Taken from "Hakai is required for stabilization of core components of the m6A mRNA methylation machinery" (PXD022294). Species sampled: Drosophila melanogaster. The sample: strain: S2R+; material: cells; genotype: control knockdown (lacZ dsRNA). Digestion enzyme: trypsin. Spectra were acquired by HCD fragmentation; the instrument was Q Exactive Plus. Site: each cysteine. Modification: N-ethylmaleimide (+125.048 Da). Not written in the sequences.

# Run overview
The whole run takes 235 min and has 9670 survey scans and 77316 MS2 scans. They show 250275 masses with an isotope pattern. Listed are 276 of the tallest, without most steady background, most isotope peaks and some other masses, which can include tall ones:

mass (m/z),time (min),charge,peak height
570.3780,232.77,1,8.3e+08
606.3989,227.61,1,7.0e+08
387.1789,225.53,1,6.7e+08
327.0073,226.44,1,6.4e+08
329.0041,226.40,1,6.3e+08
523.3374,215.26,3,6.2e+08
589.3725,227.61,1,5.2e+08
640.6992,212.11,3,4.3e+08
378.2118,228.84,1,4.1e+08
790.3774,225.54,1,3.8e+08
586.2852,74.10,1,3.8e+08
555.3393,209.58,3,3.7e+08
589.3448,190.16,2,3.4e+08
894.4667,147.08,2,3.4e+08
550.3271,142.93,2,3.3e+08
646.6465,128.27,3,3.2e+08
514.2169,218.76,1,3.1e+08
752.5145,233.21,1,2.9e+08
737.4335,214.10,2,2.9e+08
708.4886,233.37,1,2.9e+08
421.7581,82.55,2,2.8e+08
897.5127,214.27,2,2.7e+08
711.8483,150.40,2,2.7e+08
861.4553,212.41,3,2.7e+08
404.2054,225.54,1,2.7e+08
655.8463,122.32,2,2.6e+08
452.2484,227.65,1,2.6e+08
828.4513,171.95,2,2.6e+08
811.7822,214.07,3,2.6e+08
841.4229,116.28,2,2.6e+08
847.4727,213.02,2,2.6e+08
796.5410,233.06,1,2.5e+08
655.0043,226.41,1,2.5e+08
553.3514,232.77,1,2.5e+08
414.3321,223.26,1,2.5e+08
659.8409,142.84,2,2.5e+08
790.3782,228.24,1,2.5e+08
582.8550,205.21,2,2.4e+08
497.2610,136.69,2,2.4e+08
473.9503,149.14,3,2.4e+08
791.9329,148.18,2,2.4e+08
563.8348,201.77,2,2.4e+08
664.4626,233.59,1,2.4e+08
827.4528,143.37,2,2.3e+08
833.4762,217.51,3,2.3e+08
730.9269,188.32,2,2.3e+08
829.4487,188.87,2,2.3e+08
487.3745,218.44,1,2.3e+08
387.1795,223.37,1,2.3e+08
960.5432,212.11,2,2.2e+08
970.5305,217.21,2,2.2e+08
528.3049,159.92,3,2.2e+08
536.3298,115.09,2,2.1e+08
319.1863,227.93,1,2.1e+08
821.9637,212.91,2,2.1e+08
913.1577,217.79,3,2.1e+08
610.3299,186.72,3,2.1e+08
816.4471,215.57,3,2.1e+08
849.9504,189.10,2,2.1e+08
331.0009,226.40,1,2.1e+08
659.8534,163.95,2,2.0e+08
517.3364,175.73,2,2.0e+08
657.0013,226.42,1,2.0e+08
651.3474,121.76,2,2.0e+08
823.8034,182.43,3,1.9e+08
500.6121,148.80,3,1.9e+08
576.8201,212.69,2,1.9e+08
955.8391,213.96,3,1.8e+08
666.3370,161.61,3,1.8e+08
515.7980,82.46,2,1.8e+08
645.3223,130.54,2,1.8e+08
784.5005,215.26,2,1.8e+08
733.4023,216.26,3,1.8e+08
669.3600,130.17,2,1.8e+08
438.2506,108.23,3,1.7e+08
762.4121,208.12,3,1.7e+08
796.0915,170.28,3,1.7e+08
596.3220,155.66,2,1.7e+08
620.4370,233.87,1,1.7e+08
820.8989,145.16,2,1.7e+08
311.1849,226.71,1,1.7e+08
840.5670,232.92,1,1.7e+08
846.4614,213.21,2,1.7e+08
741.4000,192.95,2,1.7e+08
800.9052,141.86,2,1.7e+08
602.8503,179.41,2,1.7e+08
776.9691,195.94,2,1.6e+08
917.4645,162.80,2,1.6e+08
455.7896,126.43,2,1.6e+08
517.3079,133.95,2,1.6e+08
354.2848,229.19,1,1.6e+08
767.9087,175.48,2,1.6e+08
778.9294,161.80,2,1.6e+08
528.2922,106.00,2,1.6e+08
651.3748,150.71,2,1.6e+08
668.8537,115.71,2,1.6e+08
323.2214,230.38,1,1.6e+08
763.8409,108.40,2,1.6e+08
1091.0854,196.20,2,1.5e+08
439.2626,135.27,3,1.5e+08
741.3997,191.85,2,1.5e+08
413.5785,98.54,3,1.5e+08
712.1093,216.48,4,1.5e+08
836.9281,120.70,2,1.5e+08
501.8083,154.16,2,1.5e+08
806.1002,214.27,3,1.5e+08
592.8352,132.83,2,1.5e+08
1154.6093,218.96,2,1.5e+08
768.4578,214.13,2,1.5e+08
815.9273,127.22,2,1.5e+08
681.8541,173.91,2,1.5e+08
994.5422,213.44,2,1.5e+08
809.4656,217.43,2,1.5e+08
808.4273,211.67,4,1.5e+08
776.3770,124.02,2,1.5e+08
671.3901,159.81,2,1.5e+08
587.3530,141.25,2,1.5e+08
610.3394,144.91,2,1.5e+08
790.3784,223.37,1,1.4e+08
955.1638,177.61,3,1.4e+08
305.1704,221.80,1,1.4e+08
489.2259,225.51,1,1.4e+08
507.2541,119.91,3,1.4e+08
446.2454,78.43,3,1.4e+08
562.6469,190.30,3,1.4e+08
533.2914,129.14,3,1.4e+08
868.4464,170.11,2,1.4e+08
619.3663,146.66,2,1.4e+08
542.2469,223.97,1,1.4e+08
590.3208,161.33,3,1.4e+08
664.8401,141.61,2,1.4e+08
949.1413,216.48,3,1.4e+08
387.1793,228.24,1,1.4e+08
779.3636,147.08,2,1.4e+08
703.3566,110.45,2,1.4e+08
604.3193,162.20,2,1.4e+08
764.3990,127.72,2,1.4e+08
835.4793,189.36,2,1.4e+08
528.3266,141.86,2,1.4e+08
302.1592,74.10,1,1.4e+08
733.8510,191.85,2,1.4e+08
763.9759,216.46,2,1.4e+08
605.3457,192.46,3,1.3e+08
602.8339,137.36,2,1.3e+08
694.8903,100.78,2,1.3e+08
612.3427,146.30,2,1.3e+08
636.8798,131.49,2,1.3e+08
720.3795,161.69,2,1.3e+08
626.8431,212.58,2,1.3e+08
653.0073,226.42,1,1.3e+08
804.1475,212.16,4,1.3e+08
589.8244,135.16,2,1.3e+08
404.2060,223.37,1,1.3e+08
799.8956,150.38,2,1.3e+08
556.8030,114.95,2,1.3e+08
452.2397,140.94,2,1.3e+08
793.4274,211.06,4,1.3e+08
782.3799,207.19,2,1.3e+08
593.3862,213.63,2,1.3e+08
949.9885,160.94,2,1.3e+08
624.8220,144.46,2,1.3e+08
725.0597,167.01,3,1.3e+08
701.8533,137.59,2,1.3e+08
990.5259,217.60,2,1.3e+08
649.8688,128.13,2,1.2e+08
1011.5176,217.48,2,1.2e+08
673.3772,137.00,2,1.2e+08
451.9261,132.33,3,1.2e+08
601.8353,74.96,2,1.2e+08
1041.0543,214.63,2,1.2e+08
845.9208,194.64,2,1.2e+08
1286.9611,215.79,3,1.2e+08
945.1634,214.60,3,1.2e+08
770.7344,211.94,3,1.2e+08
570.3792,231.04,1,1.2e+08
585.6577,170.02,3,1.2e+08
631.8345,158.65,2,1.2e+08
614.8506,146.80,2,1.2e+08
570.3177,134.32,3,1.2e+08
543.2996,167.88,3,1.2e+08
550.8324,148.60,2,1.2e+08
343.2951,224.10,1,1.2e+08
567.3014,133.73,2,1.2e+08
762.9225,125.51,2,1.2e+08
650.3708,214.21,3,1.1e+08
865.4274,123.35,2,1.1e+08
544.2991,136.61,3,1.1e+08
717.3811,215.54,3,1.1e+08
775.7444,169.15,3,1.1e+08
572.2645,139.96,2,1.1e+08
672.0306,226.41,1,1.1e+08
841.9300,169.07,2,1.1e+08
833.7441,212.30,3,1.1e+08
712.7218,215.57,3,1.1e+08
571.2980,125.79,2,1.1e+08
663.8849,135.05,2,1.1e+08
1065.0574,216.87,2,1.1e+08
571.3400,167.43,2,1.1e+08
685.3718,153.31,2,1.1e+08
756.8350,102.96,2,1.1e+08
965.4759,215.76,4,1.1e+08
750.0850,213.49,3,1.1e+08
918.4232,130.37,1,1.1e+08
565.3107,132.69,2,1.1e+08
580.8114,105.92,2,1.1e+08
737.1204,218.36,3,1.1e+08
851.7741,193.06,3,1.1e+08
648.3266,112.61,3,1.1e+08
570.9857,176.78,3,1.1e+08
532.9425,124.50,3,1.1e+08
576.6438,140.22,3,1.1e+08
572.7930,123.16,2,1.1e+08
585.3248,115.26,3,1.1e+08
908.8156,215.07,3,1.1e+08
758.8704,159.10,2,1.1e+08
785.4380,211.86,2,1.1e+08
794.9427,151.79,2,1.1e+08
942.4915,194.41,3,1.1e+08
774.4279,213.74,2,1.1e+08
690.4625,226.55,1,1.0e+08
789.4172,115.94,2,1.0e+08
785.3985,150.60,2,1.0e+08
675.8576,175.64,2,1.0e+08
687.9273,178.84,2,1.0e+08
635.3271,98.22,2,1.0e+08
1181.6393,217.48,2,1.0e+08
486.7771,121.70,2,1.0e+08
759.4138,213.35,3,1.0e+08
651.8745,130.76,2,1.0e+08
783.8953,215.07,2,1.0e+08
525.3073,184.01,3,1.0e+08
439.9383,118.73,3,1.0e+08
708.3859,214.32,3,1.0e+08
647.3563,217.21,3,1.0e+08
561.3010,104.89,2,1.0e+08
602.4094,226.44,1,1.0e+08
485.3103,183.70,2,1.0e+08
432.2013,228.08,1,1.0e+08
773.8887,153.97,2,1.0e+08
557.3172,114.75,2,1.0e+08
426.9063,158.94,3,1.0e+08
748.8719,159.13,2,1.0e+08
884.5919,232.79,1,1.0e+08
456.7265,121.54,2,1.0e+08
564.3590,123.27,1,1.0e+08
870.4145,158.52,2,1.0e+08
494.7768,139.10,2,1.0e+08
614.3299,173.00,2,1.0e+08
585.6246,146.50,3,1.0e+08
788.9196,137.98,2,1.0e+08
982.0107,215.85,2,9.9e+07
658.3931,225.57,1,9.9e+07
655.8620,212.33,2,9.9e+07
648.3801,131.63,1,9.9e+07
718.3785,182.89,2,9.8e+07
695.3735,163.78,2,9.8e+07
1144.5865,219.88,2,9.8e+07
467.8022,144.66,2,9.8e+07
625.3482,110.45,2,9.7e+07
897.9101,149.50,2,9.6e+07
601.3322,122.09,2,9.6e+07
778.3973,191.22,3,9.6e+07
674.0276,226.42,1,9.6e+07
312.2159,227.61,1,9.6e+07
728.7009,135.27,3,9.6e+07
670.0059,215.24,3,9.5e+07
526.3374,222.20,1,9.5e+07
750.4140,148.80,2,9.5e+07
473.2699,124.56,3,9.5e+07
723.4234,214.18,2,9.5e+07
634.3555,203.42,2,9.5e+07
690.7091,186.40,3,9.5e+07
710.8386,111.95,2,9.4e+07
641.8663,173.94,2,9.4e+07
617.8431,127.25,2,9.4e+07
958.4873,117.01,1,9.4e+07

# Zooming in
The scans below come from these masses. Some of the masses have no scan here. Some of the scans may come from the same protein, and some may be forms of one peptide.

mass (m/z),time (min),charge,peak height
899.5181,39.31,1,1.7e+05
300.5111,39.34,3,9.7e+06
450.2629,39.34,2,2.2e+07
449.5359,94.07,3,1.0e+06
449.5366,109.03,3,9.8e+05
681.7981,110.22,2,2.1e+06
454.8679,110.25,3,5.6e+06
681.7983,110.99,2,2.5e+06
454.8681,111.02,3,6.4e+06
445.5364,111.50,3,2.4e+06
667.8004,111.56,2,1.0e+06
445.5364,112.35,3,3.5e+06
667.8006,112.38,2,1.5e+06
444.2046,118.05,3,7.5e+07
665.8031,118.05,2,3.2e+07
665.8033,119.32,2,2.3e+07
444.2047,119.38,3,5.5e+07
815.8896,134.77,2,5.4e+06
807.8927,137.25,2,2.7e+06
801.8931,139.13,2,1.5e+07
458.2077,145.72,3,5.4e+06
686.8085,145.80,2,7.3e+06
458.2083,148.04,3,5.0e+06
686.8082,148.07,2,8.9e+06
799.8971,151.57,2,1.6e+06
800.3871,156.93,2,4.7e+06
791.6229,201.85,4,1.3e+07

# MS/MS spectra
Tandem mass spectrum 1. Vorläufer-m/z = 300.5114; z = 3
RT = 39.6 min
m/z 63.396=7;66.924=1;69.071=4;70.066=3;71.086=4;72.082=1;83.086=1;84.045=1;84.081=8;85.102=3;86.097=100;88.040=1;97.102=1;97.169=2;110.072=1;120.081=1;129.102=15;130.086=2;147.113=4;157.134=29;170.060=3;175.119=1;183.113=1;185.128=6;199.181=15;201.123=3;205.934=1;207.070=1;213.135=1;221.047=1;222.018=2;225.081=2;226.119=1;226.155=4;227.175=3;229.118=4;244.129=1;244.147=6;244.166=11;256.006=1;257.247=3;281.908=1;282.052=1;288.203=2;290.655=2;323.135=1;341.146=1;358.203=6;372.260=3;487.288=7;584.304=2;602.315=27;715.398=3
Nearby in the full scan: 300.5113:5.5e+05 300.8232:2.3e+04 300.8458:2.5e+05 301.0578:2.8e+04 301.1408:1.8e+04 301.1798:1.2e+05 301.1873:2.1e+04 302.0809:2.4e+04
Explained peaks: Imm-L/I = 86.097; a2 = 157.134; y5 = 602.315; y1-H2O = 129.102; int(LI-CO) = 199.181; y2 = 244.166; Imm-K-NH3 = 84.081; y4 = 487.288; y6++ = 358.203; b2 = 185.128; y4++ = 244.147; y1 = 147.113; y2-H2O = 226.155; int(ID) = 229.118; y6 = 715.398; int(LI) = 227.175; Imm-P = 70.066; y3 = 372.260; int(ID-CO) = 201.123; y1-NH3 = 130.086; y5-H2O = 584.304; Imm-D = 88.040; int(DK) = 244.129
Proposed sequence: ALIDDKPK (confidence 99%)

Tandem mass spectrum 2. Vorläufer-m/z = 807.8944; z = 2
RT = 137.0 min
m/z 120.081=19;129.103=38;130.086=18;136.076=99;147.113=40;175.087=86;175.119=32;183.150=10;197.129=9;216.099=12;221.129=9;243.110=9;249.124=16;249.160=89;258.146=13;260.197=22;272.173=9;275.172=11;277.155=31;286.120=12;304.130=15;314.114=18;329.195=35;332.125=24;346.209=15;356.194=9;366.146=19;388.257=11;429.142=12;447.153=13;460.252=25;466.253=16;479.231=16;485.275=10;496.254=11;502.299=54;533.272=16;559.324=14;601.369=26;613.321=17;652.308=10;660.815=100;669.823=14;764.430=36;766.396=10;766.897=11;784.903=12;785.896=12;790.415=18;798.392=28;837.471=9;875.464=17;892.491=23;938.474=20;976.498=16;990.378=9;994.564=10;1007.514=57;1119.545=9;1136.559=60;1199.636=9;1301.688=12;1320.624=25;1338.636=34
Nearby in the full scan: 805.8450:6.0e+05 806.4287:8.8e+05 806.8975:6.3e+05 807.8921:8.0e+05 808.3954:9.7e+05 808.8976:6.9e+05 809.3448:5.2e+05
Explained peaks: y10-H2O++ = 660.815; Imm-Y = 136.076; a2 = 249.160; y9 = 1136.559; y8 = 1007.514; y4 = 502.299; y1 = 147.113; y1-H2O = 129.103; y6 = 764.430; y10 = 1338.636; b2 = 277.155; y5 = 601.369; y10-H2O = 1320.624; int(W[+15.9949]E) = 332.125; y7 = 892.491; y2 = 260.197; int(YW[+15.9949]) = 366.146; int(W[+15.9949]E-H2O) = 314.114; y1-NH3 = 130.086; y7-NH3 = 875.464; b3 = 479.231; int(W[+15.9949]E-CO) = 304.130; y10++ = 669.823; int(W[+15.9949]ED) = 447.153; int(W[+15.9949]ED-H2O) = 429.142; y3 = 388.257; y4-NH3 = 485.275; int(NQ) = 243.110; int(NQI) = 356.194
Proposed sequence: LYW[+15.9949]EDQYVNQIK (confidence 90%)

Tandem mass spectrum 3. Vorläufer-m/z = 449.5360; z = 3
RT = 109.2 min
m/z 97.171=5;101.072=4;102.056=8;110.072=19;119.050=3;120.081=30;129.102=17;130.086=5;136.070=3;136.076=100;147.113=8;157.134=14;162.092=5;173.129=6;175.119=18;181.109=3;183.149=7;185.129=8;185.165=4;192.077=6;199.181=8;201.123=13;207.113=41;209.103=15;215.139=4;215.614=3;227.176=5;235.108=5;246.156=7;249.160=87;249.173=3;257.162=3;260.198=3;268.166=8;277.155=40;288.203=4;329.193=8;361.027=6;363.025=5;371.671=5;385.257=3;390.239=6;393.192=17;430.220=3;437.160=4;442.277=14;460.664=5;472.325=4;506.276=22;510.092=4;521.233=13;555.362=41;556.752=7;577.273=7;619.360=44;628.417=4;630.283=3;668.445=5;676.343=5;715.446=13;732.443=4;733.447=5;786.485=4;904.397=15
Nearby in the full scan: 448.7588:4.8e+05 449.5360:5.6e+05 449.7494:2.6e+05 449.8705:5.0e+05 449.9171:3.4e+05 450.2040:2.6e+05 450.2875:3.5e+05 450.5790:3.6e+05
Explained peaks: a2 = 207.113; Imm-F = 120.081; Imm-H = 110.072; y1 = 175.119; y6 = 904.397; y7++ = 521.233; Imm-E = 102.056; y4 = 577.273; y2 = 246.156; y8++ = 556.752; y5 = 676.343; b2 = 235.108; int(AHC) = 437.160; y3-H2O = 430.220; y9++ = 630.283
Proposed sequence: SFAHCVEW[+15.9949]AR (confidence 75%)

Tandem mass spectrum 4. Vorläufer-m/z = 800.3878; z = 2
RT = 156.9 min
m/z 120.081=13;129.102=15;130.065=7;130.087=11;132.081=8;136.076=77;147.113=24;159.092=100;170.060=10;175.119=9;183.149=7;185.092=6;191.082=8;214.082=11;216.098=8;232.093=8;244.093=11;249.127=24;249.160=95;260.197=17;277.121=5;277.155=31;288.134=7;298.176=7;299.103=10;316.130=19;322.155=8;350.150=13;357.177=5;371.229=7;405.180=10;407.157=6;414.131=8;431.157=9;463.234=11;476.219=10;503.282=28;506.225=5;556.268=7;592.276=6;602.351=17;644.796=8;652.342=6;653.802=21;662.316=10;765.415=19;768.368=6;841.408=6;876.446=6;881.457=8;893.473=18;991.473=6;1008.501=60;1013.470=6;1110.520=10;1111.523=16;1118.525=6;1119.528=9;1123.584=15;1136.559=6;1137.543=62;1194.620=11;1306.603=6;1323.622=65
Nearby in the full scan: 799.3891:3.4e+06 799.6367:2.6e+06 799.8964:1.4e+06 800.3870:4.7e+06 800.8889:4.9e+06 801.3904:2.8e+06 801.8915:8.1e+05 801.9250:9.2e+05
Against scan 2, the neutral mass is about 15.01 Da lighter. Recurring here: scan 2's b2, y1 and y2. Shifted by that mass, divided by the ion's charge: that scan's y10 to 1323.622, y10++ to 662.316.
Explained peaks: Imm-W = 159.092; a2 = 249.160; Imm-Y = 136.076; y10 = 1323.622; y9 = 1137.543; y8 = 1008.501; b2 = 277.155; y4 = 503.282; y1 = 147.113; y10-NH3++ = 653.802; y6 = 765.415; int(WE) = 316.130; y7 = 893.473; y2 = 260.197; y5 = 602.351; y1-H2O = 129.102; int(YW) = 350.150; int(DQ) = 244.093; y1-NH3 = 130.087; b3 = 463.234; y10++ = 662.316; y9-H2O = 1119.528; int(WED) = 431.157; int(DQ-CO) = 216.098; int(YW-CO) = 322.155; y3-H2O = 371.229; int(WE-CO) = 288.134; b4 = 592.276; y10-NH3 = 1306.603; y7-NH3 = 876.446; y8-NH3 = 991.473; int(DQY) = 407.157; int(DQYV) = 506.225; int(NQ[+0.9840]I) = 357.177
Proposed sequence: LYWEDQYVNQ[+0.9840]IK (confidence 55%) or LYWEDQYVN[+0.9840]QIK (confidence 45%)

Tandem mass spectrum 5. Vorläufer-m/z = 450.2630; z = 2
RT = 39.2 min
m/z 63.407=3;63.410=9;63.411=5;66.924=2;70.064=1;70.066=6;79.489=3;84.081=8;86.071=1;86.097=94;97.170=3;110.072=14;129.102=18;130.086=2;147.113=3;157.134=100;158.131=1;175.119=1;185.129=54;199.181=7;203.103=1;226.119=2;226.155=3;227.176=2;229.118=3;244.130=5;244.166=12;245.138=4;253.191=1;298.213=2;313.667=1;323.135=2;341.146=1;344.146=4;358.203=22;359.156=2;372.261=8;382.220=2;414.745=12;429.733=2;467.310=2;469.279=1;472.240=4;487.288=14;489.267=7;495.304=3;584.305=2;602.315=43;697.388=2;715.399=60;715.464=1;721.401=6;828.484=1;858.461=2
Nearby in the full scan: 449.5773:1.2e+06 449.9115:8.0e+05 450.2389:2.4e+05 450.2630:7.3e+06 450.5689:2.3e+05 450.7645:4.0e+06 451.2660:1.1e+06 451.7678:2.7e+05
Same neutral mass as scan 1, at another charge and at about the same time. Recurring here: that scan's b2, y1, y2, y3, y4, y5, y6 and y6++.
Explained peaks: a2 = 157.134; Imm-L/I = 86.097; y6 = 715.399; b2 = 185.129; y5 = 602.315; y6++ = 358.203; y1-H2O = 129.102; y4 = 487.288; y7++ = 414.745; y2 = 244.166; y3 = 372.261; Imm-K-NH3 = 84.081; int(LI-CO) = 199.181; Imm-P = 70.066; int(DK) = 244.130; int(IDD) = 344.146; int(IDDK) = 472.240; y2-H2O = 226.155; int(ID) = 229.118; y1 = 147.113; int(DDK) = 359.156; int(LI) = 227.176; y1-NH3 = 130.086; y6-H2O = 697.388; b3 = 298.213; y5-H2O = 584.305; y7 = 828.484; y4-H2O = 469.279
Proposed sequence: ALIDDKPK (confidence 99%)
Further peaks fit a co-eluting peptide: RPQLPEHPGTSK, 3+, precursor 449.58. Ions: b3 = 382.220; y5 = 489.267; b4 = 495.304; b6 = 721.401; b7 = 858.461

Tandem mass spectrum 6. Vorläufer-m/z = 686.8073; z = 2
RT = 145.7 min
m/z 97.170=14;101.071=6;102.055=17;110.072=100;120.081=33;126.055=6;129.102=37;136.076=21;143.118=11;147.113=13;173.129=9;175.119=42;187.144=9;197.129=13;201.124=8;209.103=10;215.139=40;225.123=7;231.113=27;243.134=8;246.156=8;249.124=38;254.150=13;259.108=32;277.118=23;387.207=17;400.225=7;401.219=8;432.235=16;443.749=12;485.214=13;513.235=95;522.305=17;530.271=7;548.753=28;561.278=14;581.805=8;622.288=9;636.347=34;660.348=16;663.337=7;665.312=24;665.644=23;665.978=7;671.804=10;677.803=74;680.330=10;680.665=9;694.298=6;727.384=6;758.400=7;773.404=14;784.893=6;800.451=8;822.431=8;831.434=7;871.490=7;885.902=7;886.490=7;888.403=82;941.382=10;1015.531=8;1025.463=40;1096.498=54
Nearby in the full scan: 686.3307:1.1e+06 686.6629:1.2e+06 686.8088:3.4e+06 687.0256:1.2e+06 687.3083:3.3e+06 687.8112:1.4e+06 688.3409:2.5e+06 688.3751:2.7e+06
Explained peaks: Imm-H = 110.072; y7++ = 513.235; y6 = 888.403; p-H2O++ = 677.803; y8 = 1096.498; y1 = 175.119; y7 = 1025.463; a2 = 249.124; Imm-F = 120.081; b2-H2O = 259.108; y8++ = 548.753; b2 = 277.118; a1 = 102.055; y3 = 432.235; y5 = 660.348; y4 = 561.278; b4 = 485.214; int(AH) = 209.103; b7 = 941.382; y9++ = 622.288; y2 = 246.156
Proposed sequence: [+42.0106]-SFAHCVEWAR (confidence 85%)

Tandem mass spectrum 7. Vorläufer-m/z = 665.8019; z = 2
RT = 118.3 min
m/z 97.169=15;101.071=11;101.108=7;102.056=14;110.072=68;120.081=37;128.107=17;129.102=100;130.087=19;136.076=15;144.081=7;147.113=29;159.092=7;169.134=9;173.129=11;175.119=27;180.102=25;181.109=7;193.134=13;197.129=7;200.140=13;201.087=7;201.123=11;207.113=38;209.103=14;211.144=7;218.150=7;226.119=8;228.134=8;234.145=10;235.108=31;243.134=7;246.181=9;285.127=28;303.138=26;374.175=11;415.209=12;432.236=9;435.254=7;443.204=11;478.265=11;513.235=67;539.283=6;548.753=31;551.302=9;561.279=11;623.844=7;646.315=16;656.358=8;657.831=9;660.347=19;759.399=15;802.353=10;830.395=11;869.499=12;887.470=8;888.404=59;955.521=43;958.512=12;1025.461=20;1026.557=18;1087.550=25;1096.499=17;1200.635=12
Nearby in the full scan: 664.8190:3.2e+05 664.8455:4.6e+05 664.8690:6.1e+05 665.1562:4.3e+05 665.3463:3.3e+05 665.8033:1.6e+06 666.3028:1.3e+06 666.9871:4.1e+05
Against scan 6, the neutral mass is about 42.01 Da lighter. Recurring here: scan 6's y3, y4, y5, y6, y7, y7++, y8 and y8++. Moved by the same mass: scan 6's b2 to 235.108, b4 to 443.204.
Explained peaks: Imm-H = 110.072; y7++ = 513.235; y6 = 888.404; a2 = 207.113; Imm-F = 120.081; y8++ = 548.753; b2 = 235.108; y1 = 175.119; y7 = 1025.461; y5 = 660.347; y8 = 1096.499; Imm-E = 102.056; y3-NH3 = 415.209; y4 = 561.279; b4 = 443.204; y3 = 432.236; Imm-W = 159.092
Proposed sequence: SFAHCVEWAR (confidence 99%)

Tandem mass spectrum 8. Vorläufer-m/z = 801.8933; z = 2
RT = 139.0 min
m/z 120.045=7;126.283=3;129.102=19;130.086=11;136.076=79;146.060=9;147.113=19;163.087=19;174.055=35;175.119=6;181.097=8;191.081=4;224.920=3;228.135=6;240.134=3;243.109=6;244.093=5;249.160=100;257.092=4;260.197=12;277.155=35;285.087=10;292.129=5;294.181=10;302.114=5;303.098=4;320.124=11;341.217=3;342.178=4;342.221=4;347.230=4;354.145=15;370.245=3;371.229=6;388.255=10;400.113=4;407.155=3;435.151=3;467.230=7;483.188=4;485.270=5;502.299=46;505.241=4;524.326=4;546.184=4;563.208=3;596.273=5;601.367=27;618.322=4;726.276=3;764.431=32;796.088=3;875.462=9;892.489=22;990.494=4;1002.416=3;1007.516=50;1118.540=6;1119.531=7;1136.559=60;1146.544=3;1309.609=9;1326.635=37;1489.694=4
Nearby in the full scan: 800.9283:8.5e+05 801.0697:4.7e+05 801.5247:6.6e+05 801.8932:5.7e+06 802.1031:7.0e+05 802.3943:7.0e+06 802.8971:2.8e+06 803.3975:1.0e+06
Compared with scan 2, this peptide measures about 12.00 Da lighter. Shared peaks include that scan's y2, y3, y4, y5, y6, y7, y8 and y9. Shifted by that mass: that scan's b3 to 467.230, y10 to 1326.635.
Explained peaks: a2 = 249.160; Imm-Y = 136.076; y9 = 1136.559; y8 = 1007.516; y4 = 502.299; y10 = 1326.635; b2 = 277.155; y6 = 764.431; y5 = 601.367; y7 = 892.489; y1 = 147.113; y1-H2O = 129.102; int(YW[+3.9949]) = 354.145; y2 = 260.197; y1-NH3 = 130.086; int(W[+3.9949]E) = 320.124; y3 = 388.255; y7-NH3 = 875.462; y10-NH3 = 1309.609; b3 = 467.230; y9-NH3 = 1119.531; y9-H2O = 1118.540; int(NQ) = 243.109; y3-NH3 = 371.229; int(DQ) = 244.093; y4-NH3 = 485.270; int(QY) = 292.129; b4 = 596.273; int(W[+3.9949]E-H2O) = 302.114; y11 = 1489.694; int(YW[+3.9949]E) = 483.188; int(VNQ) = 342.178; int(QYVN) = 505.241; y8-NH3 = 990.494; int(DQY) = 407.155; y3-H2O = 370.245; int(W[+3.9949]ED) = 435.151; b7 = 1002.416; int(W[+3.9949]EDQ) = 563.208
Proposed sequence: LYW[+3.9949]EDQYVNQIK (confidence 90%)

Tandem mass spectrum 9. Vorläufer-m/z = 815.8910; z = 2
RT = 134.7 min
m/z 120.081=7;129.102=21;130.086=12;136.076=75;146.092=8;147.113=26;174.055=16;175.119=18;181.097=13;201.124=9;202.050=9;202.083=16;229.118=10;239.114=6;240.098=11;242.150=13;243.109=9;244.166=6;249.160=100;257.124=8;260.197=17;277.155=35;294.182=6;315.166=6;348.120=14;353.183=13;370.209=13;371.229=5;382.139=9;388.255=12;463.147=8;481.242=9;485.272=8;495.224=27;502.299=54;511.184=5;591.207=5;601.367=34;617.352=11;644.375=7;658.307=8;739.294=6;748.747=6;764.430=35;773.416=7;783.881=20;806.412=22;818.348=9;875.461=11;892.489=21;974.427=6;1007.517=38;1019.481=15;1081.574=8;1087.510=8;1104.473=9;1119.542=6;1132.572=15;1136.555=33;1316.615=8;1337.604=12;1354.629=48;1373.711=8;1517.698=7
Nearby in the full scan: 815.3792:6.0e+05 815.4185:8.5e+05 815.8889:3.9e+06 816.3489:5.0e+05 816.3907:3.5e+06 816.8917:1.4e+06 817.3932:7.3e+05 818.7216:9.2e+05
Relative to scan 2, the neutral mass is about 15.99 Da heavier. The peaks in common include that scan's y2, y3, y4, y5, y6, y7, y8 and y9. Moved by the same mass: scan 2's b3 to 495.224, y10 to 1354.629.
Explained peaks: a2 = 249.160; Imm-Y = 136.076; y4 = 502.299; y10 = 1354.629; y8 = 1007.517; y6 = 764.430; b2 = 277.155; y5 = 601.367; y9 = 1136.555; b3 = 495.224; y1 = 147.113; y1-H2O = 129.102; y7 = 892.489; y2 = 260.197; int(W[+31.9898]E) = 348.120; int(QI) = 242.150; y10-NH3 = 1337.604; y3 = 388.255; y1-NH3 = 130.086; y7-NH3 = 875.461; int(YW[+31.9898]) = 382.139; int(NQ) = 243.109; int(W[+31.9898]ED) = 463.147; y4-NH3 = 485.272; y11 = 1517.698; b5 = 739.294; y9-NH3 = 1119.542; y3-NH3 = 371.229; int(YW[+31.9898]E) = 511.184; int(W[+31.9898]EDQ) = 591.207
Proposed sequence: LYW[+31.9898]EDQYVNQIK (confidence 90%)

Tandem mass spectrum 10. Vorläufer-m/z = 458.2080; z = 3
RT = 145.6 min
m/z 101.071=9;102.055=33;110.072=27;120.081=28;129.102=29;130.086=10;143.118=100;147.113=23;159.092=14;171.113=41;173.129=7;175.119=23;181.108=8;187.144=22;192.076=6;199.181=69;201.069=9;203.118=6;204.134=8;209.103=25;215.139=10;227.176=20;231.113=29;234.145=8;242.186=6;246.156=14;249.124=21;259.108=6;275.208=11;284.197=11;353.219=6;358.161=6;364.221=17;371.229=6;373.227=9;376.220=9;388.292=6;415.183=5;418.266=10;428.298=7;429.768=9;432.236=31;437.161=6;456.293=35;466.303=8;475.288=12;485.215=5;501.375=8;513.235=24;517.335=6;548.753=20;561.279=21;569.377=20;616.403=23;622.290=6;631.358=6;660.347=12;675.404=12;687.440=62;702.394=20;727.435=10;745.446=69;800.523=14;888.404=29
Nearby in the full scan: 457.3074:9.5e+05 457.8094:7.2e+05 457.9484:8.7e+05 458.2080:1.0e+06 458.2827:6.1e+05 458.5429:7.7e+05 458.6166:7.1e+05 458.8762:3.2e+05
The same neutral mass as scan 6, at another charge and at about the same time. Shared peaks include that scan's y2, y3, y4, y5, y6, y7++, y8++ and y9++.
Explained peaks: a1 = 102.055; y3 = 432.236; y6 = 888.404; Imm-F = 120.081; Imm-H = 110.072; y7++ = 513.235; y1 = 175.119; y4 = 561.279; a2 = 249.124; y8++ = 548.753; Imm-W = 159.092; y2 = 246.156; y5 = 660.347; y9++ = 622.290; b2-H2O = 259.108; int(AHC) = 437.161; b4 = 485.215
Proposed sequence: [+42.0106]-SFAHCVEWAR (confidence 85%)

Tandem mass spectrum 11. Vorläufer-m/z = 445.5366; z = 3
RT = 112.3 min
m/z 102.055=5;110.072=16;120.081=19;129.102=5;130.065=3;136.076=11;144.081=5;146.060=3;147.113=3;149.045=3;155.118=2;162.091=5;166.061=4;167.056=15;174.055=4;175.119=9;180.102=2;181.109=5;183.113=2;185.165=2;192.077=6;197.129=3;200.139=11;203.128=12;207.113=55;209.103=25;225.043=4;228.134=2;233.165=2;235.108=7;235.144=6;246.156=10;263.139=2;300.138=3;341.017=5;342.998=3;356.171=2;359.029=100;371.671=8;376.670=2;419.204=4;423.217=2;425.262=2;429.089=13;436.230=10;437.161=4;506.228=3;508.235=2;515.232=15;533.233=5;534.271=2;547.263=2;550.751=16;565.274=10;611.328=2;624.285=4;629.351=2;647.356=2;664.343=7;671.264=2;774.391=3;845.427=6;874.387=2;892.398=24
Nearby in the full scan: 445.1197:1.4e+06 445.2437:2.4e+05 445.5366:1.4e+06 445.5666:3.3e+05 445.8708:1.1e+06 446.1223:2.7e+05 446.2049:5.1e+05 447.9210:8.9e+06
Relative to scan 7, this peptide measures about 4.00 Da heavier. Recurring here: scan 7's b2 and y1. Shifted by that mass, divided by the ion's charge: that scan's y3 to 436.230, y4 to 565.274, y5 to 664.343, y6 to 892.398, y7++ to 515.232.
Explained peaks: a2 = 207.113; int(AH) = 209.103; y6 = 892.398; Imm-F = 120.081; Imm-H = 110.072; y8++ = 550.751; y7++ = 515.232; y3 = 436.230; y4 = 565.274; y2 = 246.156; y1 = 175.119; y5 = 664.343; b2 = 235.108; int(AH-CO) = 181.109; Imm-E = 102.055; int(AHC) = 437.161; y3-NH3 = 419.204; y9++ = 624.285; y7-H2O++ = 506.228; int(FAH) = 356.171; b5 = 671.264; y4-H2O = 547.263; y6-H2O = 874.387
Proposed sequence: SFAHCVEW[+3.9949]AR (confidence 90%)

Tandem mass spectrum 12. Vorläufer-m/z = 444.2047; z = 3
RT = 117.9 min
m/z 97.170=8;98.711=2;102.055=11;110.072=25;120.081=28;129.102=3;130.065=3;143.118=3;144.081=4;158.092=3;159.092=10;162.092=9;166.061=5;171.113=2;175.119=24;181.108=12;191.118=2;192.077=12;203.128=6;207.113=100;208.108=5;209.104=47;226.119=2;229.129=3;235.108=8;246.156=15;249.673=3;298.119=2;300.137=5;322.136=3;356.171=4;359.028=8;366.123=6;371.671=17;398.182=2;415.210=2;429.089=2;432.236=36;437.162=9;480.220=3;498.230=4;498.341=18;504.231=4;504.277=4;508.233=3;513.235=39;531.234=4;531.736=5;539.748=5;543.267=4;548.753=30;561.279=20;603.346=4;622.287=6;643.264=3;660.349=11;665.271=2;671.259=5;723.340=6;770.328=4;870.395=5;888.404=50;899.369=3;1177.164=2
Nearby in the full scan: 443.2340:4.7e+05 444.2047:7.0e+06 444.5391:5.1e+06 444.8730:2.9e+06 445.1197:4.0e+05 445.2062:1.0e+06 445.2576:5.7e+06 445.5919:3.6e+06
The same neutral mass as scan 7, at another charge and at about the same time. The peaks in common include scan 7's b2, y1, y3, y4, y5, y6, y7++ and y8++.
Explained peaks: a2 = 207.113; y6 = 888.404; int(AH) = 209.104; y7++ = 513.235; y3 = 432.236; y8++ = 548.753; Imm-F = 120.081; Imm-H = 110.072; y1 = 175.119; y4 = 561.279; y2 = 246.156; int(AH-CO) = 181.108; y5 = 660.349; Imm-E = 102.055; Imm-W = 159.092; int(AHC) = 437.162; b2 = 235.108; y9++ = 622.287; int(HC) = 366.123; y3-NH3++ = 208.108; b5 = 671.259; y8-H2O++ = 539.748; y6-H2O = 870.395; y7-H2O++ = 504.231; int(FAH) = 356.171; y4-H2O = 543.267; b6 = 770.328; y1-NH3 = 158.092; y2-NH3 = 229.129; a5 = 643.264; b7 = 899.369; y3-NH3 = 415.210
Proposed sequence: SFAHCVEWAR (confidence 99%)

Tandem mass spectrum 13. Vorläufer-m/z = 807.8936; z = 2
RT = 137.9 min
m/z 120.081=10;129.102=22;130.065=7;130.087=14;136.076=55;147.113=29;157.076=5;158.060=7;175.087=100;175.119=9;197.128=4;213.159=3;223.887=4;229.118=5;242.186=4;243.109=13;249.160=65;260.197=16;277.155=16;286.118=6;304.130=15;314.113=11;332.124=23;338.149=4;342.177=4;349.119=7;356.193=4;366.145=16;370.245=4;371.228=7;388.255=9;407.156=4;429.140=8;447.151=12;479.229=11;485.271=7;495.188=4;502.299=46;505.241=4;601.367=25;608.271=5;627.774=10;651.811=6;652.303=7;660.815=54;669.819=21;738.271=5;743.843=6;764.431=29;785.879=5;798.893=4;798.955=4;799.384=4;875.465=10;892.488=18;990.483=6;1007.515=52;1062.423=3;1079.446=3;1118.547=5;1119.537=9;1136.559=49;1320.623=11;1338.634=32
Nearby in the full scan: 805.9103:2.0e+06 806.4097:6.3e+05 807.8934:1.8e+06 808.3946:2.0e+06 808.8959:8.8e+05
The same precursor as scan 2. Shared peaks include that scan's y4, y5, y6, y7, y8, y9, y10 and y10++.
Explained peaks: a2 = 249.160; Imm-Y = 136.076; y10-H2O++ = 660.815; y8 = 1007.515; y9 = 1136.559; y4 = 502.299; y10 = 1338.634; y6 = 764.431; y1 = 147.113; y5 = 601.367; int(W[+15.9949]E) = 332.124; y1-H2O = 129.102; y10++ = 669.819; y7 = 892.488; b2 = 277.155; int(YW[+15.9949]) = 366.145; y2 = 260.197; int(W[+15.9949]E-CO) = 304.130; y1-NH3 = 130.087; int(NQ) = 243.109; int(W[+15.9949]ED) = 447.151; y10-H2O = 1320.623; int(W[+15.9949]E-H2O) = 314.113; b3 = 479.229; y7-NH3 = 875.465; y9-NH3 = 1119.537; y3 = 388.255; int(W[+15.9949]ED-H2O) = 429.140; y4-NH3 = 485.271; y3-NH3 = 371.228; y8-NH3 = 990.483; b4 = 608.271; y9-H2O = 1118.547; int(NQI) = 356.193; int(YW[+15.9949]E) = 495.188; p-NH3++ = 799.384; int(VNQ) = 342.177; p-H2O++ = 798.893; int(YW[+15.9949]-CO) = 338.149; y3-H2O = 370.245; int(DQY) = 407.156; y2-H2O = 242.186; int(QYVN) = 505.241
Proposed sequence: LYW[+15.9949]EDQYVNQIK (confidence 90%)

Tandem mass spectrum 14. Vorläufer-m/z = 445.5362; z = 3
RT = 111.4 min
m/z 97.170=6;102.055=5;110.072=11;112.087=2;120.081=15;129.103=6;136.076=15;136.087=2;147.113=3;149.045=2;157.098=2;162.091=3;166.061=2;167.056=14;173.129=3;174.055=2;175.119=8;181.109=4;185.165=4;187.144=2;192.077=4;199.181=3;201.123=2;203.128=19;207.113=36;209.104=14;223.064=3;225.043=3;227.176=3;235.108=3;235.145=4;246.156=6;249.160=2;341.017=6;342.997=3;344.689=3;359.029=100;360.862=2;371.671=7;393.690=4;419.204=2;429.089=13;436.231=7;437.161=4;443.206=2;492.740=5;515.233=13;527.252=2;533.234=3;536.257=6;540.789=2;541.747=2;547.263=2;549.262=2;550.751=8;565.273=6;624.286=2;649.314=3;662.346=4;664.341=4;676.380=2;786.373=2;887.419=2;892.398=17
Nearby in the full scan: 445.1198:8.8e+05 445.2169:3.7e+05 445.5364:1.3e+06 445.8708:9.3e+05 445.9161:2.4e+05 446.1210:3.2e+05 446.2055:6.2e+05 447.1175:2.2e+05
Same precursor as scan 11. Shared peaks include that scan's y2, y3, y4, y5, y6, y7++, y8++ and y9++.
Explained peaks: a2 = 207.113; y6 = 892.398; Imm-F = 120.081; y7++ = 515.233; Imm-H = 110.072; y8++ = 550.751; y1 = 175.119; y3 = 436.231; y4 = 565.273; y2 = 246.156; Imm-E = 102.055; y5 = 664.341; int(AHC) = 437.161; b2 = 235.108; y3-NH3 = 419.204; y8-H2O++ = 541.747; y9++ = 624.286; y4-H2O = 547.263; Imm-R-NH3 = 112.087; b4 = 443.206
Proposed sequence: SFAHCVEW[+3.9949]AR (confidence 90%)

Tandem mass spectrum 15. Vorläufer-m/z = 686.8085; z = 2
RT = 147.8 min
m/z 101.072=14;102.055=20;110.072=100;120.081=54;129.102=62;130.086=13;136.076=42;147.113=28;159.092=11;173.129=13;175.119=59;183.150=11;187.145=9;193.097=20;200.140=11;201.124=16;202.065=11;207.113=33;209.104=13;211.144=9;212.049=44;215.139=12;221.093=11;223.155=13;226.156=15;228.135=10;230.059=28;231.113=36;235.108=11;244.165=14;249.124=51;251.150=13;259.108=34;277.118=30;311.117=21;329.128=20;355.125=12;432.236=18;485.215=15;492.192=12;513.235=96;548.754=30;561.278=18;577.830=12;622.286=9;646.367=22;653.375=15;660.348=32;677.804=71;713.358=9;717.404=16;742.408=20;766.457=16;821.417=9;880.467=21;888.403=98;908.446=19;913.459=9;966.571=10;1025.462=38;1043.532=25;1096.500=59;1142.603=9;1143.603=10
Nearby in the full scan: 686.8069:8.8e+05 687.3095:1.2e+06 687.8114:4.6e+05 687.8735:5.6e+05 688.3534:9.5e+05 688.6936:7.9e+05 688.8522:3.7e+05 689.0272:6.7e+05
Same neutral mass as scan 10, in a different charge state, but 2 min later. Recurring here: scan 10's y1, y3, y4, y5, y6, y7++, y8++ and y9++.
Explained peaks: Imm-H = 110.072; y6 = 888.403; y7++ = 513.235; p-H2O++ = 677.804; y8 = 1096.500; y1 = 175.119; Imm-F = 120.081; a2 = 249.124; y7 = 1025.462; b2-H2O = 259.108; y5 = 660.348; b2 = 277.118; y8++ = 548.754; a1 = 102.055; y3 = 432.236; y4 = 561.278; b4 = 485.215; int(AH) = 209.104; Imm-W = 159.092; y9++ = 622.286
Proposed sequence: [+42.0106]-SFAHCVEWAR (confidence 85%)

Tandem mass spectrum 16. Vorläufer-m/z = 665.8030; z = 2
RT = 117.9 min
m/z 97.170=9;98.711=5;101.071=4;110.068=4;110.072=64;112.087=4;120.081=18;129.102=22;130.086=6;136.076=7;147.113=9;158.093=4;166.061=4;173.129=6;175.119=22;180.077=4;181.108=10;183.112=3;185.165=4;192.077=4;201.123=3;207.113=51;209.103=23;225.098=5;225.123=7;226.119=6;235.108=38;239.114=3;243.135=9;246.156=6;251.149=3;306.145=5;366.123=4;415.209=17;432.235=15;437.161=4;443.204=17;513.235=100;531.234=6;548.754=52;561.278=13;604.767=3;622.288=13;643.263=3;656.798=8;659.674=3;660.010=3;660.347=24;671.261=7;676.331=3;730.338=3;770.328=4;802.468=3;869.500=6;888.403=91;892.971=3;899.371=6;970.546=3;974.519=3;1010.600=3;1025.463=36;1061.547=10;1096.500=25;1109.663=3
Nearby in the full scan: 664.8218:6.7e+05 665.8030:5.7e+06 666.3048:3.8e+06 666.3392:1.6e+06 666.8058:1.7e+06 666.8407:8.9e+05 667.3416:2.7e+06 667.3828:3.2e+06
The same neutral mass as scan 12, at another charge and at about the same time. Recurring here: scan 12's y2, y3, y4, y5, y6, y7++, y8++ and y9++.
Explained peaks: y7++ = 513.235; y6 = 888.403; Imm-H = 110.072; y8++ = 548.754; a2 = 207.113; b2 = 235.108; y7 = 1025.463; y8 = 1096.500; y5 = 660.347; int(AH) = 209.103; y1 = 175.119; Imm-F = 120.081; b4 = 443.204; y3-NH3 = 415.209; y3 = 432.235; y9++ = 622.288; y4 = 561.278; int(AH-CO) = 181.108; p-H2O++ = 656.798; b5 = 671.261; y2 = 246.156; b7 = 899.371; b3 = 306.145; int(HC) = 366.123; Imm-R-NH3 = 112.087; int(AHC) = 437.161; y1-NH3 = 158.093; b6 = 770.328; a5 = 643.263
Proposed sequence: SFAHCVEWAR (confidence 99%)

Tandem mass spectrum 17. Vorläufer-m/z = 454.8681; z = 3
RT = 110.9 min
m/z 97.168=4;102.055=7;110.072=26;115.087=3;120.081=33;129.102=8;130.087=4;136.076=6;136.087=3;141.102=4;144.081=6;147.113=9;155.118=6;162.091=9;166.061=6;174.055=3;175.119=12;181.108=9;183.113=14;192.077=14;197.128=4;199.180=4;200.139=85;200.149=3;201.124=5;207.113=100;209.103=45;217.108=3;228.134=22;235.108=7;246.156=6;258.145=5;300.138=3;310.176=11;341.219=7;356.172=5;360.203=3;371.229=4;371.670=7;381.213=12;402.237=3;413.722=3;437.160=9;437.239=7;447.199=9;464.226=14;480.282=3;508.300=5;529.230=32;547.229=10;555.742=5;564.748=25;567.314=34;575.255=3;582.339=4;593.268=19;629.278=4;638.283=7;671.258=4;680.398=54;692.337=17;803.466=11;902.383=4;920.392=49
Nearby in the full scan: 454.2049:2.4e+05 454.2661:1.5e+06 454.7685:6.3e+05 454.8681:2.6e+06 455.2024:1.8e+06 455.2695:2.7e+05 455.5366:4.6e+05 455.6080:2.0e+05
Against scan 12, this peptide measures about 31.99 Da heavier. Recurring here: scan 12's b2, b5, y1 and y2. Moved by the same mass, divided by the ion's charge: that scan's y3 to 464.226, y4 to 593.268, y5 to 692.337, y6 to 920.392, y7++ to 529.230.
Explained peaks: a2 = 207.113; y6 = 920.392; int(AH) = 209.103; Imm-F = 120.081; y7++ = 529.230; Imm-H = 110.072; y8++ = 564.748; y4 = 593.268; y5 = 692.337; y3 = 464.226; y1 = 175.119; y3-NH3 = 447.199; int(AHC) = 437.160; int(AH-CO) = 181.108; y9++ = 638.283; Imm-E = 102.055; b2 = 235.108; y2 = 246.156; y8-H2O++ = 555.742; int(FAH) = 356.172; y6-H2O = 902.383; y9-H2O++ = 629.278; b5 = 671.258; y4-H2O = 575.255
Proposed sequence: SFAHCVEW[+31.9898]AR (confidence 90%)

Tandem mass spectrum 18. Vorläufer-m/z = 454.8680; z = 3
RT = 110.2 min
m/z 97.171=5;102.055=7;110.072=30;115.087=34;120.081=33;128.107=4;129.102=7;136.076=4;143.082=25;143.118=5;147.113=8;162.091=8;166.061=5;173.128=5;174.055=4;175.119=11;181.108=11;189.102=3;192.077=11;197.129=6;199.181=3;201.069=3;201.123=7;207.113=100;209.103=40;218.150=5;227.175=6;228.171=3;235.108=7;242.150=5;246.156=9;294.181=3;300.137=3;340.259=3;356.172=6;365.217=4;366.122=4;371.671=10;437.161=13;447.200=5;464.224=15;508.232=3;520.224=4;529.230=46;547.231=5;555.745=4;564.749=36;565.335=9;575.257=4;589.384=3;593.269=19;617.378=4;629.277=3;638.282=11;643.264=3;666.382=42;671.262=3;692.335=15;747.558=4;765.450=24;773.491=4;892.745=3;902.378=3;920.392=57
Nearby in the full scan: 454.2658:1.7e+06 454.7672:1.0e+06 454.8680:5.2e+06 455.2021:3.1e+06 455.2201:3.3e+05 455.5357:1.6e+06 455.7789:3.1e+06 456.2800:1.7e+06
The same precursor as scan 17. The peaks in common include scan 17's y2, y3, y4, y5, y6, y7++, y8++ and y9++.
Explained peaks: a2 = 207.113; y6 = 920.392; y7++ = 529.230; int(AH) = 209.103; y8++ = 564.749; Imm-F = 120.081; Imm-H = 110.072; y4 = 593.269; y5 = 692.335; y3 = 464.224; int(AHC) = 437.161; y9++ = 638.282; y1 = 175.119; int(AH-CO) = 181.108; y2 = 246.156; b2 = 235.108; Imm-E = 102.055; int(FAH) = 356.172; y3-NH3 = 447.200; y4-H2O = 575.257; int(HC) = 366.122; y7-H2O++ = 520.224; y8-H2O++ = 555.745; b5 = 671.262; y6-H2O = 902.378; a5 = 643.264; y9-H2O++ = 629.277
Proposed sequence: SFAHCVEW[+31.9898]AR (confidence 90%)

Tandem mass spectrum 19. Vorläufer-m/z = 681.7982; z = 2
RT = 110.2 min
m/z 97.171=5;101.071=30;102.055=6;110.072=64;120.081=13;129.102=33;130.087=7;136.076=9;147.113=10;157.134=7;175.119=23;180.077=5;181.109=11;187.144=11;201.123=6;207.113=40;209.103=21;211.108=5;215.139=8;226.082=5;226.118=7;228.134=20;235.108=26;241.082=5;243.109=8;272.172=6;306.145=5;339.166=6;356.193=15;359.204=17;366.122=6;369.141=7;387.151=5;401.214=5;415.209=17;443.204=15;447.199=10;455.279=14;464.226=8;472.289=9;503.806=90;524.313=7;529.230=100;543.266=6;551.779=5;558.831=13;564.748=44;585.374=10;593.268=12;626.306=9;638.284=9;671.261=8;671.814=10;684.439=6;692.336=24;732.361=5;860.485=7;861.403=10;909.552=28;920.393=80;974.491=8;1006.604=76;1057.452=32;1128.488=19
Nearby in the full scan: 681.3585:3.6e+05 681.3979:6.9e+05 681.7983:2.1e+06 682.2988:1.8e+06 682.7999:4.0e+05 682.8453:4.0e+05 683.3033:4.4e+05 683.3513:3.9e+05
Same neutral mass as scan 18, at another charge and at about the same time. The peaks in common include that scan's y1, y3, y4, y5, y6, y7++, y8++ and y9++.
Explained peaks: y7++ = 529.230; y6 = 920.393; Imm-H = 110.072; y8++ = 564.748; a2 = 207.113; y7 = 1057.452; b2 = 235.108; y5 = 692.336; y1 = 175.119; int(AH) = 209.103; y8 = 1128.488; a4 = 415.209; b4 = 443.204; Imm-F = 120.081; y4 = 593.268; int(AH-CO) = 181.109; y3-NH3 = 447.199; y9++ = 638.284; b5 = 671.261; y3 = 464.226; Imm-E = 102.055; int(HC) = 366.122; b3 = 306.145
Proposed sequence: SFAHCVEW[+31.9898]AR (confidence 85%)

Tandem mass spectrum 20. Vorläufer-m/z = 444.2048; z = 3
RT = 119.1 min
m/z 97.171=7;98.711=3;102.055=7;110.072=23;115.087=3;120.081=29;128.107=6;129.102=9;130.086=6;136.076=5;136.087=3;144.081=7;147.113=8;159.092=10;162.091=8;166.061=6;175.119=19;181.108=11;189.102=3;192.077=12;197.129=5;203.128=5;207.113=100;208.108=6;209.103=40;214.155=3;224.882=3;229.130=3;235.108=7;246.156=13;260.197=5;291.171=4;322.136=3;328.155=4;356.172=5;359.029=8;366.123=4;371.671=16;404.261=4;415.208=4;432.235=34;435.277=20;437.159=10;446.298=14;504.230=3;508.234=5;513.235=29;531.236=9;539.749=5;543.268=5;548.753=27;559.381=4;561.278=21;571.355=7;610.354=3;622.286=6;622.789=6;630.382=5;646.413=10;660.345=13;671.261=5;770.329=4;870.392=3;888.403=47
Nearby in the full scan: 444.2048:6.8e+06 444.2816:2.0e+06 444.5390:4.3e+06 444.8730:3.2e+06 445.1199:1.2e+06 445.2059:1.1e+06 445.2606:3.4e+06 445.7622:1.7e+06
Same precursor as scan 12. Recurring here: that scan's y2, y3, y4, y5, y6, y7++, y8++ and y9++.
Explained peaks: a2 = 207.113; y6 = 888.403; int(AH) = 209.103; y3 = 432.235; Imm-F = 120.081; y7++ = 513.235; y8++ = 548.753; Imm-H = 110.072; y4 = 561.278; y1 = 175.119; y5 = 660.345; y2 = 246.156; int(AH-CO) = 181.108; int(AHC) = 437.159; Imm-W = 159.092; Imm-E = 102.055; b2 = 235.108; y9++ iso1 = 622.789; y9++ = 622.286; y3-NH3++ = 208.108; b5 = 671.261; int(FAH) = 356.172; y8-H2O++ = 539.749; y4-H2O = 543.268; int(HC) = 366.123; b6 = 770.329; y3-NH3 = 415.208; y6-H2O = 870.392; y7-H2O++ = 504.230; y2-NH3 = 229.130
Proposed sequence: SFAHCVEWAR (confidence 99%)

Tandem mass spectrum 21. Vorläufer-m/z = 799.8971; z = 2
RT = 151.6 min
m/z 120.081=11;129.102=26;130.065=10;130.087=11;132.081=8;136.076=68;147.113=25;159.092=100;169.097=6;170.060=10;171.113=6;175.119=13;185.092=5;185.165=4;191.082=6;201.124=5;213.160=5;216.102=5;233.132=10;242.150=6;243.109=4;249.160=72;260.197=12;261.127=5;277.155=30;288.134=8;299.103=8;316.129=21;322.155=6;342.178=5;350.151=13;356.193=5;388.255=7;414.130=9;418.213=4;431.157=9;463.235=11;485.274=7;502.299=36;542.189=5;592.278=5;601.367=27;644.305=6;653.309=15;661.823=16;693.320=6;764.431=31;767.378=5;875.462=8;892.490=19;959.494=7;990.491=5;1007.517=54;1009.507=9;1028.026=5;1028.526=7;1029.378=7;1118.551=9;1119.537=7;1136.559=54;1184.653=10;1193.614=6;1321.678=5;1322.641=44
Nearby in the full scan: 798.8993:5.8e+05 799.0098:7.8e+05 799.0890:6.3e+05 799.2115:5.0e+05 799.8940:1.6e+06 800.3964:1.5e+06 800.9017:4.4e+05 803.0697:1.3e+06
Compared with scan 8, the neutral mass is about 3.99 Da lighter. Recurring here: scan 8's y2, y3, y4, y5, y6, y7, y8 and y9. Shifted by that mass: scan 8's b3 to 463.235, b4 to 592.278, y10 to 1322.641.
Explained peaks: Imm-W = 159.092; a2 = 249.160; Imm-Y = 136.076; y9 = 1136.559; y8 = 1007.517; y10 = 1322.641; y4 = 502.299; y6 = 764.431; b2 = 277.155; y5 = 601.367; y1-H2O = 129.102; y1 = 147.113; int(WE) = 316.129; y7 = 892.490; y10++ = 661.823; y10-NH3++ = 653.309; int(YW) = 350.151; y2 = 260.197; b3 = 463.235; y1-NH3 = 130.087; int(WED) = 431.157; y9-H2O = 1118.551; int(WE-CO) = 288.134; y7-NH3 = 875.462; y9-NH3 = 1119.537; y3 = 388.255; y4-NH3 = 485.274; int(QI) = 242.150; int(YW-CO) = 322.155; b4 = 592.278; int(NQI) = 356.193; y8-NH3 = 990.491; int(VNQ) = 342.178; int(NQ) = 243.109
Proposed sequence: LYWEDQYVNQIK (confidence 99%)

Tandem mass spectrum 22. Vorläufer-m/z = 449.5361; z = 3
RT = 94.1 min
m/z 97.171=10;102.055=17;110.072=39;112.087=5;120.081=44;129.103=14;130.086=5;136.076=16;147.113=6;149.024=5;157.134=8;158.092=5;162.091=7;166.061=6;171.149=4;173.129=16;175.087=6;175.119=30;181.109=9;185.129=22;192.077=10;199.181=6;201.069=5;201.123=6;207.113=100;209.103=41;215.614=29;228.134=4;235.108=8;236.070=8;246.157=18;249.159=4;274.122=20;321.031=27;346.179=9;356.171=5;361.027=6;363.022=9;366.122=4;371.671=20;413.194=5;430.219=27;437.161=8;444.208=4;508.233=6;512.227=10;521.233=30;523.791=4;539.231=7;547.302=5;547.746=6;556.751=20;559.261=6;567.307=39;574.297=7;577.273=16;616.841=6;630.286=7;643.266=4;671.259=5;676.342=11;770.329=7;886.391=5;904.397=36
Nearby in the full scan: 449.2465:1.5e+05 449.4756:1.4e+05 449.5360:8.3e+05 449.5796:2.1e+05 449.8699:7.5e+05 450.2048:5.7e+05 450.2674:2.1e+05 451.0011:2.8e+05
Against scan 20, the neutral mass is about 15.99 Da heavier. Recurring here: scan 20's b2, b5, b6, y1 and y2. Shifted by that mass, divided by the ion's charge: that scan's y4 to 577.273, y5 to 676.342, y6 to 904.397, y7++ to 521.233, y8++ to 556.751.
Explained peaks: a2 = 207.113; Imm-F = 120.081; int(AH) = 209.103; Imm-H = 110.072; y6 = 904.397; y7++ = 521.233; y1 = 175.119; y3-H2O = 430.219; y8++ = 556.751; y2 = 246.157; Imm-E = 102.055; y4 = 577.273; y5 = 676.342; y7-H2O++ = 512.227; int(AH-CO) = 181.109; b2 = 235.108; int(AHC) = 437.161; b6 = 770.329; y9++ = 630.286; y4-H2O = 559.261; y8-H2O++ = 547.746; y1-NH3 = 158.092; y6-H2O = 886.391; Imm-R-NH3 = 112.087; b5 = 671.259; int(FAH) = 356.171; int(HC) = 366.122; a5 = 643.266
Proposed sequence: SFAHCVEW[+15.9949]AR (confidence 75%)

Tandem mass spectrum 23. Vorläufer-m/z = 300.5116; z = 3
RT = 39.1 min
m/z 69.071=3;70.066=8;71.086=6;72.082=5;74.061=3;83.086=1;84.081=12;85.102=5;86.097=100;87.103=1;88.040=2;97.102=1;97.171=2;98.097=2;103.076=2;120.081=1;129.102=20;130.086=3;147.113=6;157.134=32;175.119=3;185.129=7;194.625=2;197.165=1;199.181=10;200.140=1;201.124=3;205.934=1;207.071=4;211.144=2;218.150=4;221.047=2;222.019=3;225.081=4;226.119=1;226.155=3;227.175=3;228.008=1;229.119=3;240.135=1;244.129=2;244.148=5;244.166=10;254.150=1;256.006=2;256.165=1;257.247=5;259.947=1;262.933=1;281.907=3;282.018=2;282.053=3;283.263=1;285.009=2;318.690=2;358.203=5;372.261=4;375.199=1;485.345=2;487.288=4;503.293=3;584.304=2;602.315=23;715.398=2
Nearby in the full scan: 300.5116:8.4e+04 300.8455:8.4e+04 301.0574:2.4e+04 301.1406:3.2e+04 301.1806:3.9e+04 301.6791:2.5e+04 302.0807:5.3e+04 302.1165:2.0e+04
The same precursor as scan 1 and at about the same time. Shared peaks include scan 1's y1, y2, y3, y4, y4++, y5, y6 and y6++.
Explained peaks: Imm-L/I = 86.097; a2 = 157.134; y5 = 602.315; y1-H2O = 129.102; Imm-K-NH3 = 84.081; y2 = 244.166; int(LI-CO) = 199.181; Imm-P = 70.066; b2 = 185.129; y1 = 147.113; y6++ = 358.203; y4++ = 244.148; y4 = 487.288; y3 = 372.261; y1-NH3 = 130.086; int(ID-CO) = 201.124; int(ID) = 229.119; int(LI) = 227.175; y1++ = 74.061; y2-H2O = 226.155; Imm-D = 88.040; y6 = 715.398; y5-H2O = 584.304; int(DK) = 244.129
Proposed sequence: ALIDDKPK (confidence 99%)

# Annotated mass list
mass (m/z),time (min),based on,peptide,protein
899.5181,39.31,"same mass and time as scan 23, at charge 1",ALIDDKPK,Uba1
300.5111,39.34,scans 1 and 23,ALIDDKPK,Uba1
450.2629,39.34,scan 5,ALIDDKPK,Uba1
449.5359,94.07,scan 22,SFAHCVEW[+15.9949]AR (uncertain),"Uba1, if the peptide is right"
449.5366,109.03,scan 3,SFAHCVEW[+15.9949]AR (uncertain),"Uba1, if the peptide is right"
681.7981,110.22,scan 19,SFAHCVEW[+31.9898]AR,Uba1
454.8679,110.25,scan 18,SFAHCVEW[+31.9898]AR,Uba1
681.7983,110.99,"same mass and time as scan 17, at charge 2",SFAHCVEW[+31.9898]AR,Uba1
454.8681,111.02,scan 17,SFAHCVEW[+31.9898]AR,Uba1
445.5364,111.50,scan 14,SFAHCVEW[+3.9949]AR,Uba1
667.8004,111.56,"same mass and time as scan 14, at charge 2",SFAHCVEW[+3.9949]AR,Uba1
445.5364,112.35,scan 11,SFAHCVEW[+3.9949]AR,Uba1
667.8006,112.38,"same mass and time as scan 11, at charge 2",SFAHCVEW[+3.9949]AR,Uba1
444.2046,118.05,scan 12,SFAHCVEWAR,Uba1
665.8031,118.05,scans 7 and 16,SFAHCVEWAR,Uba1
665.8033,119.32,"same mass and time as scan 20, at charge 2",SFAHCVEWAR,Uba1
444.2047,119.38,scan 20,SFAHCVEWAR,Uba1
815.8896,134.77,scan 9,LYW[+31.9898]EDQYVNQIK,Uba1
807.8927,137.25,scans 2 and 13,LYW[+15.9949]EDQYVNQIK,Uba1
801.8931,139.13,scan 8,LYW[+3.9949]EDQYVNQIK,Uba1
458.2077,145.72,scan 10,[+42.0106]-SFAHCVEWAR,Uba1
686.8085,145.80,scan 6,[+42.0106]-SFAHCVEWAR,Uba1
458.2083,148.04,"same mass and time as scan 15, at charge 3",[+42.0106]-SFAHCVEWAR,Uba1
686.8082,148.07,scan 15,[+42.0106]-SFAHCVEWAR,Uba1
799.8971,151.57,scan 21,LYWEDQYVNQIK,Uba1
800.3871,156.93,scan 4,LYWEDQYVNQ[+0.9840]IK (site uncertain),Uba1
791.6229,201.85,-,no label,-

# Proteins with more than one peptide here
- Scans 1, 2, 4, 5, 6, 7, 8, 9, 10, 11, 12, 13, 14, 15, 16, 17, 18, 19, 20, 21 and 23: 3 peptides of E1 ubiquitin-activating enzyme (Uba1, Q8T0L3). These scans cover residues 829-858 of its 1191 residues. Scans 3 and 22 may belong here too.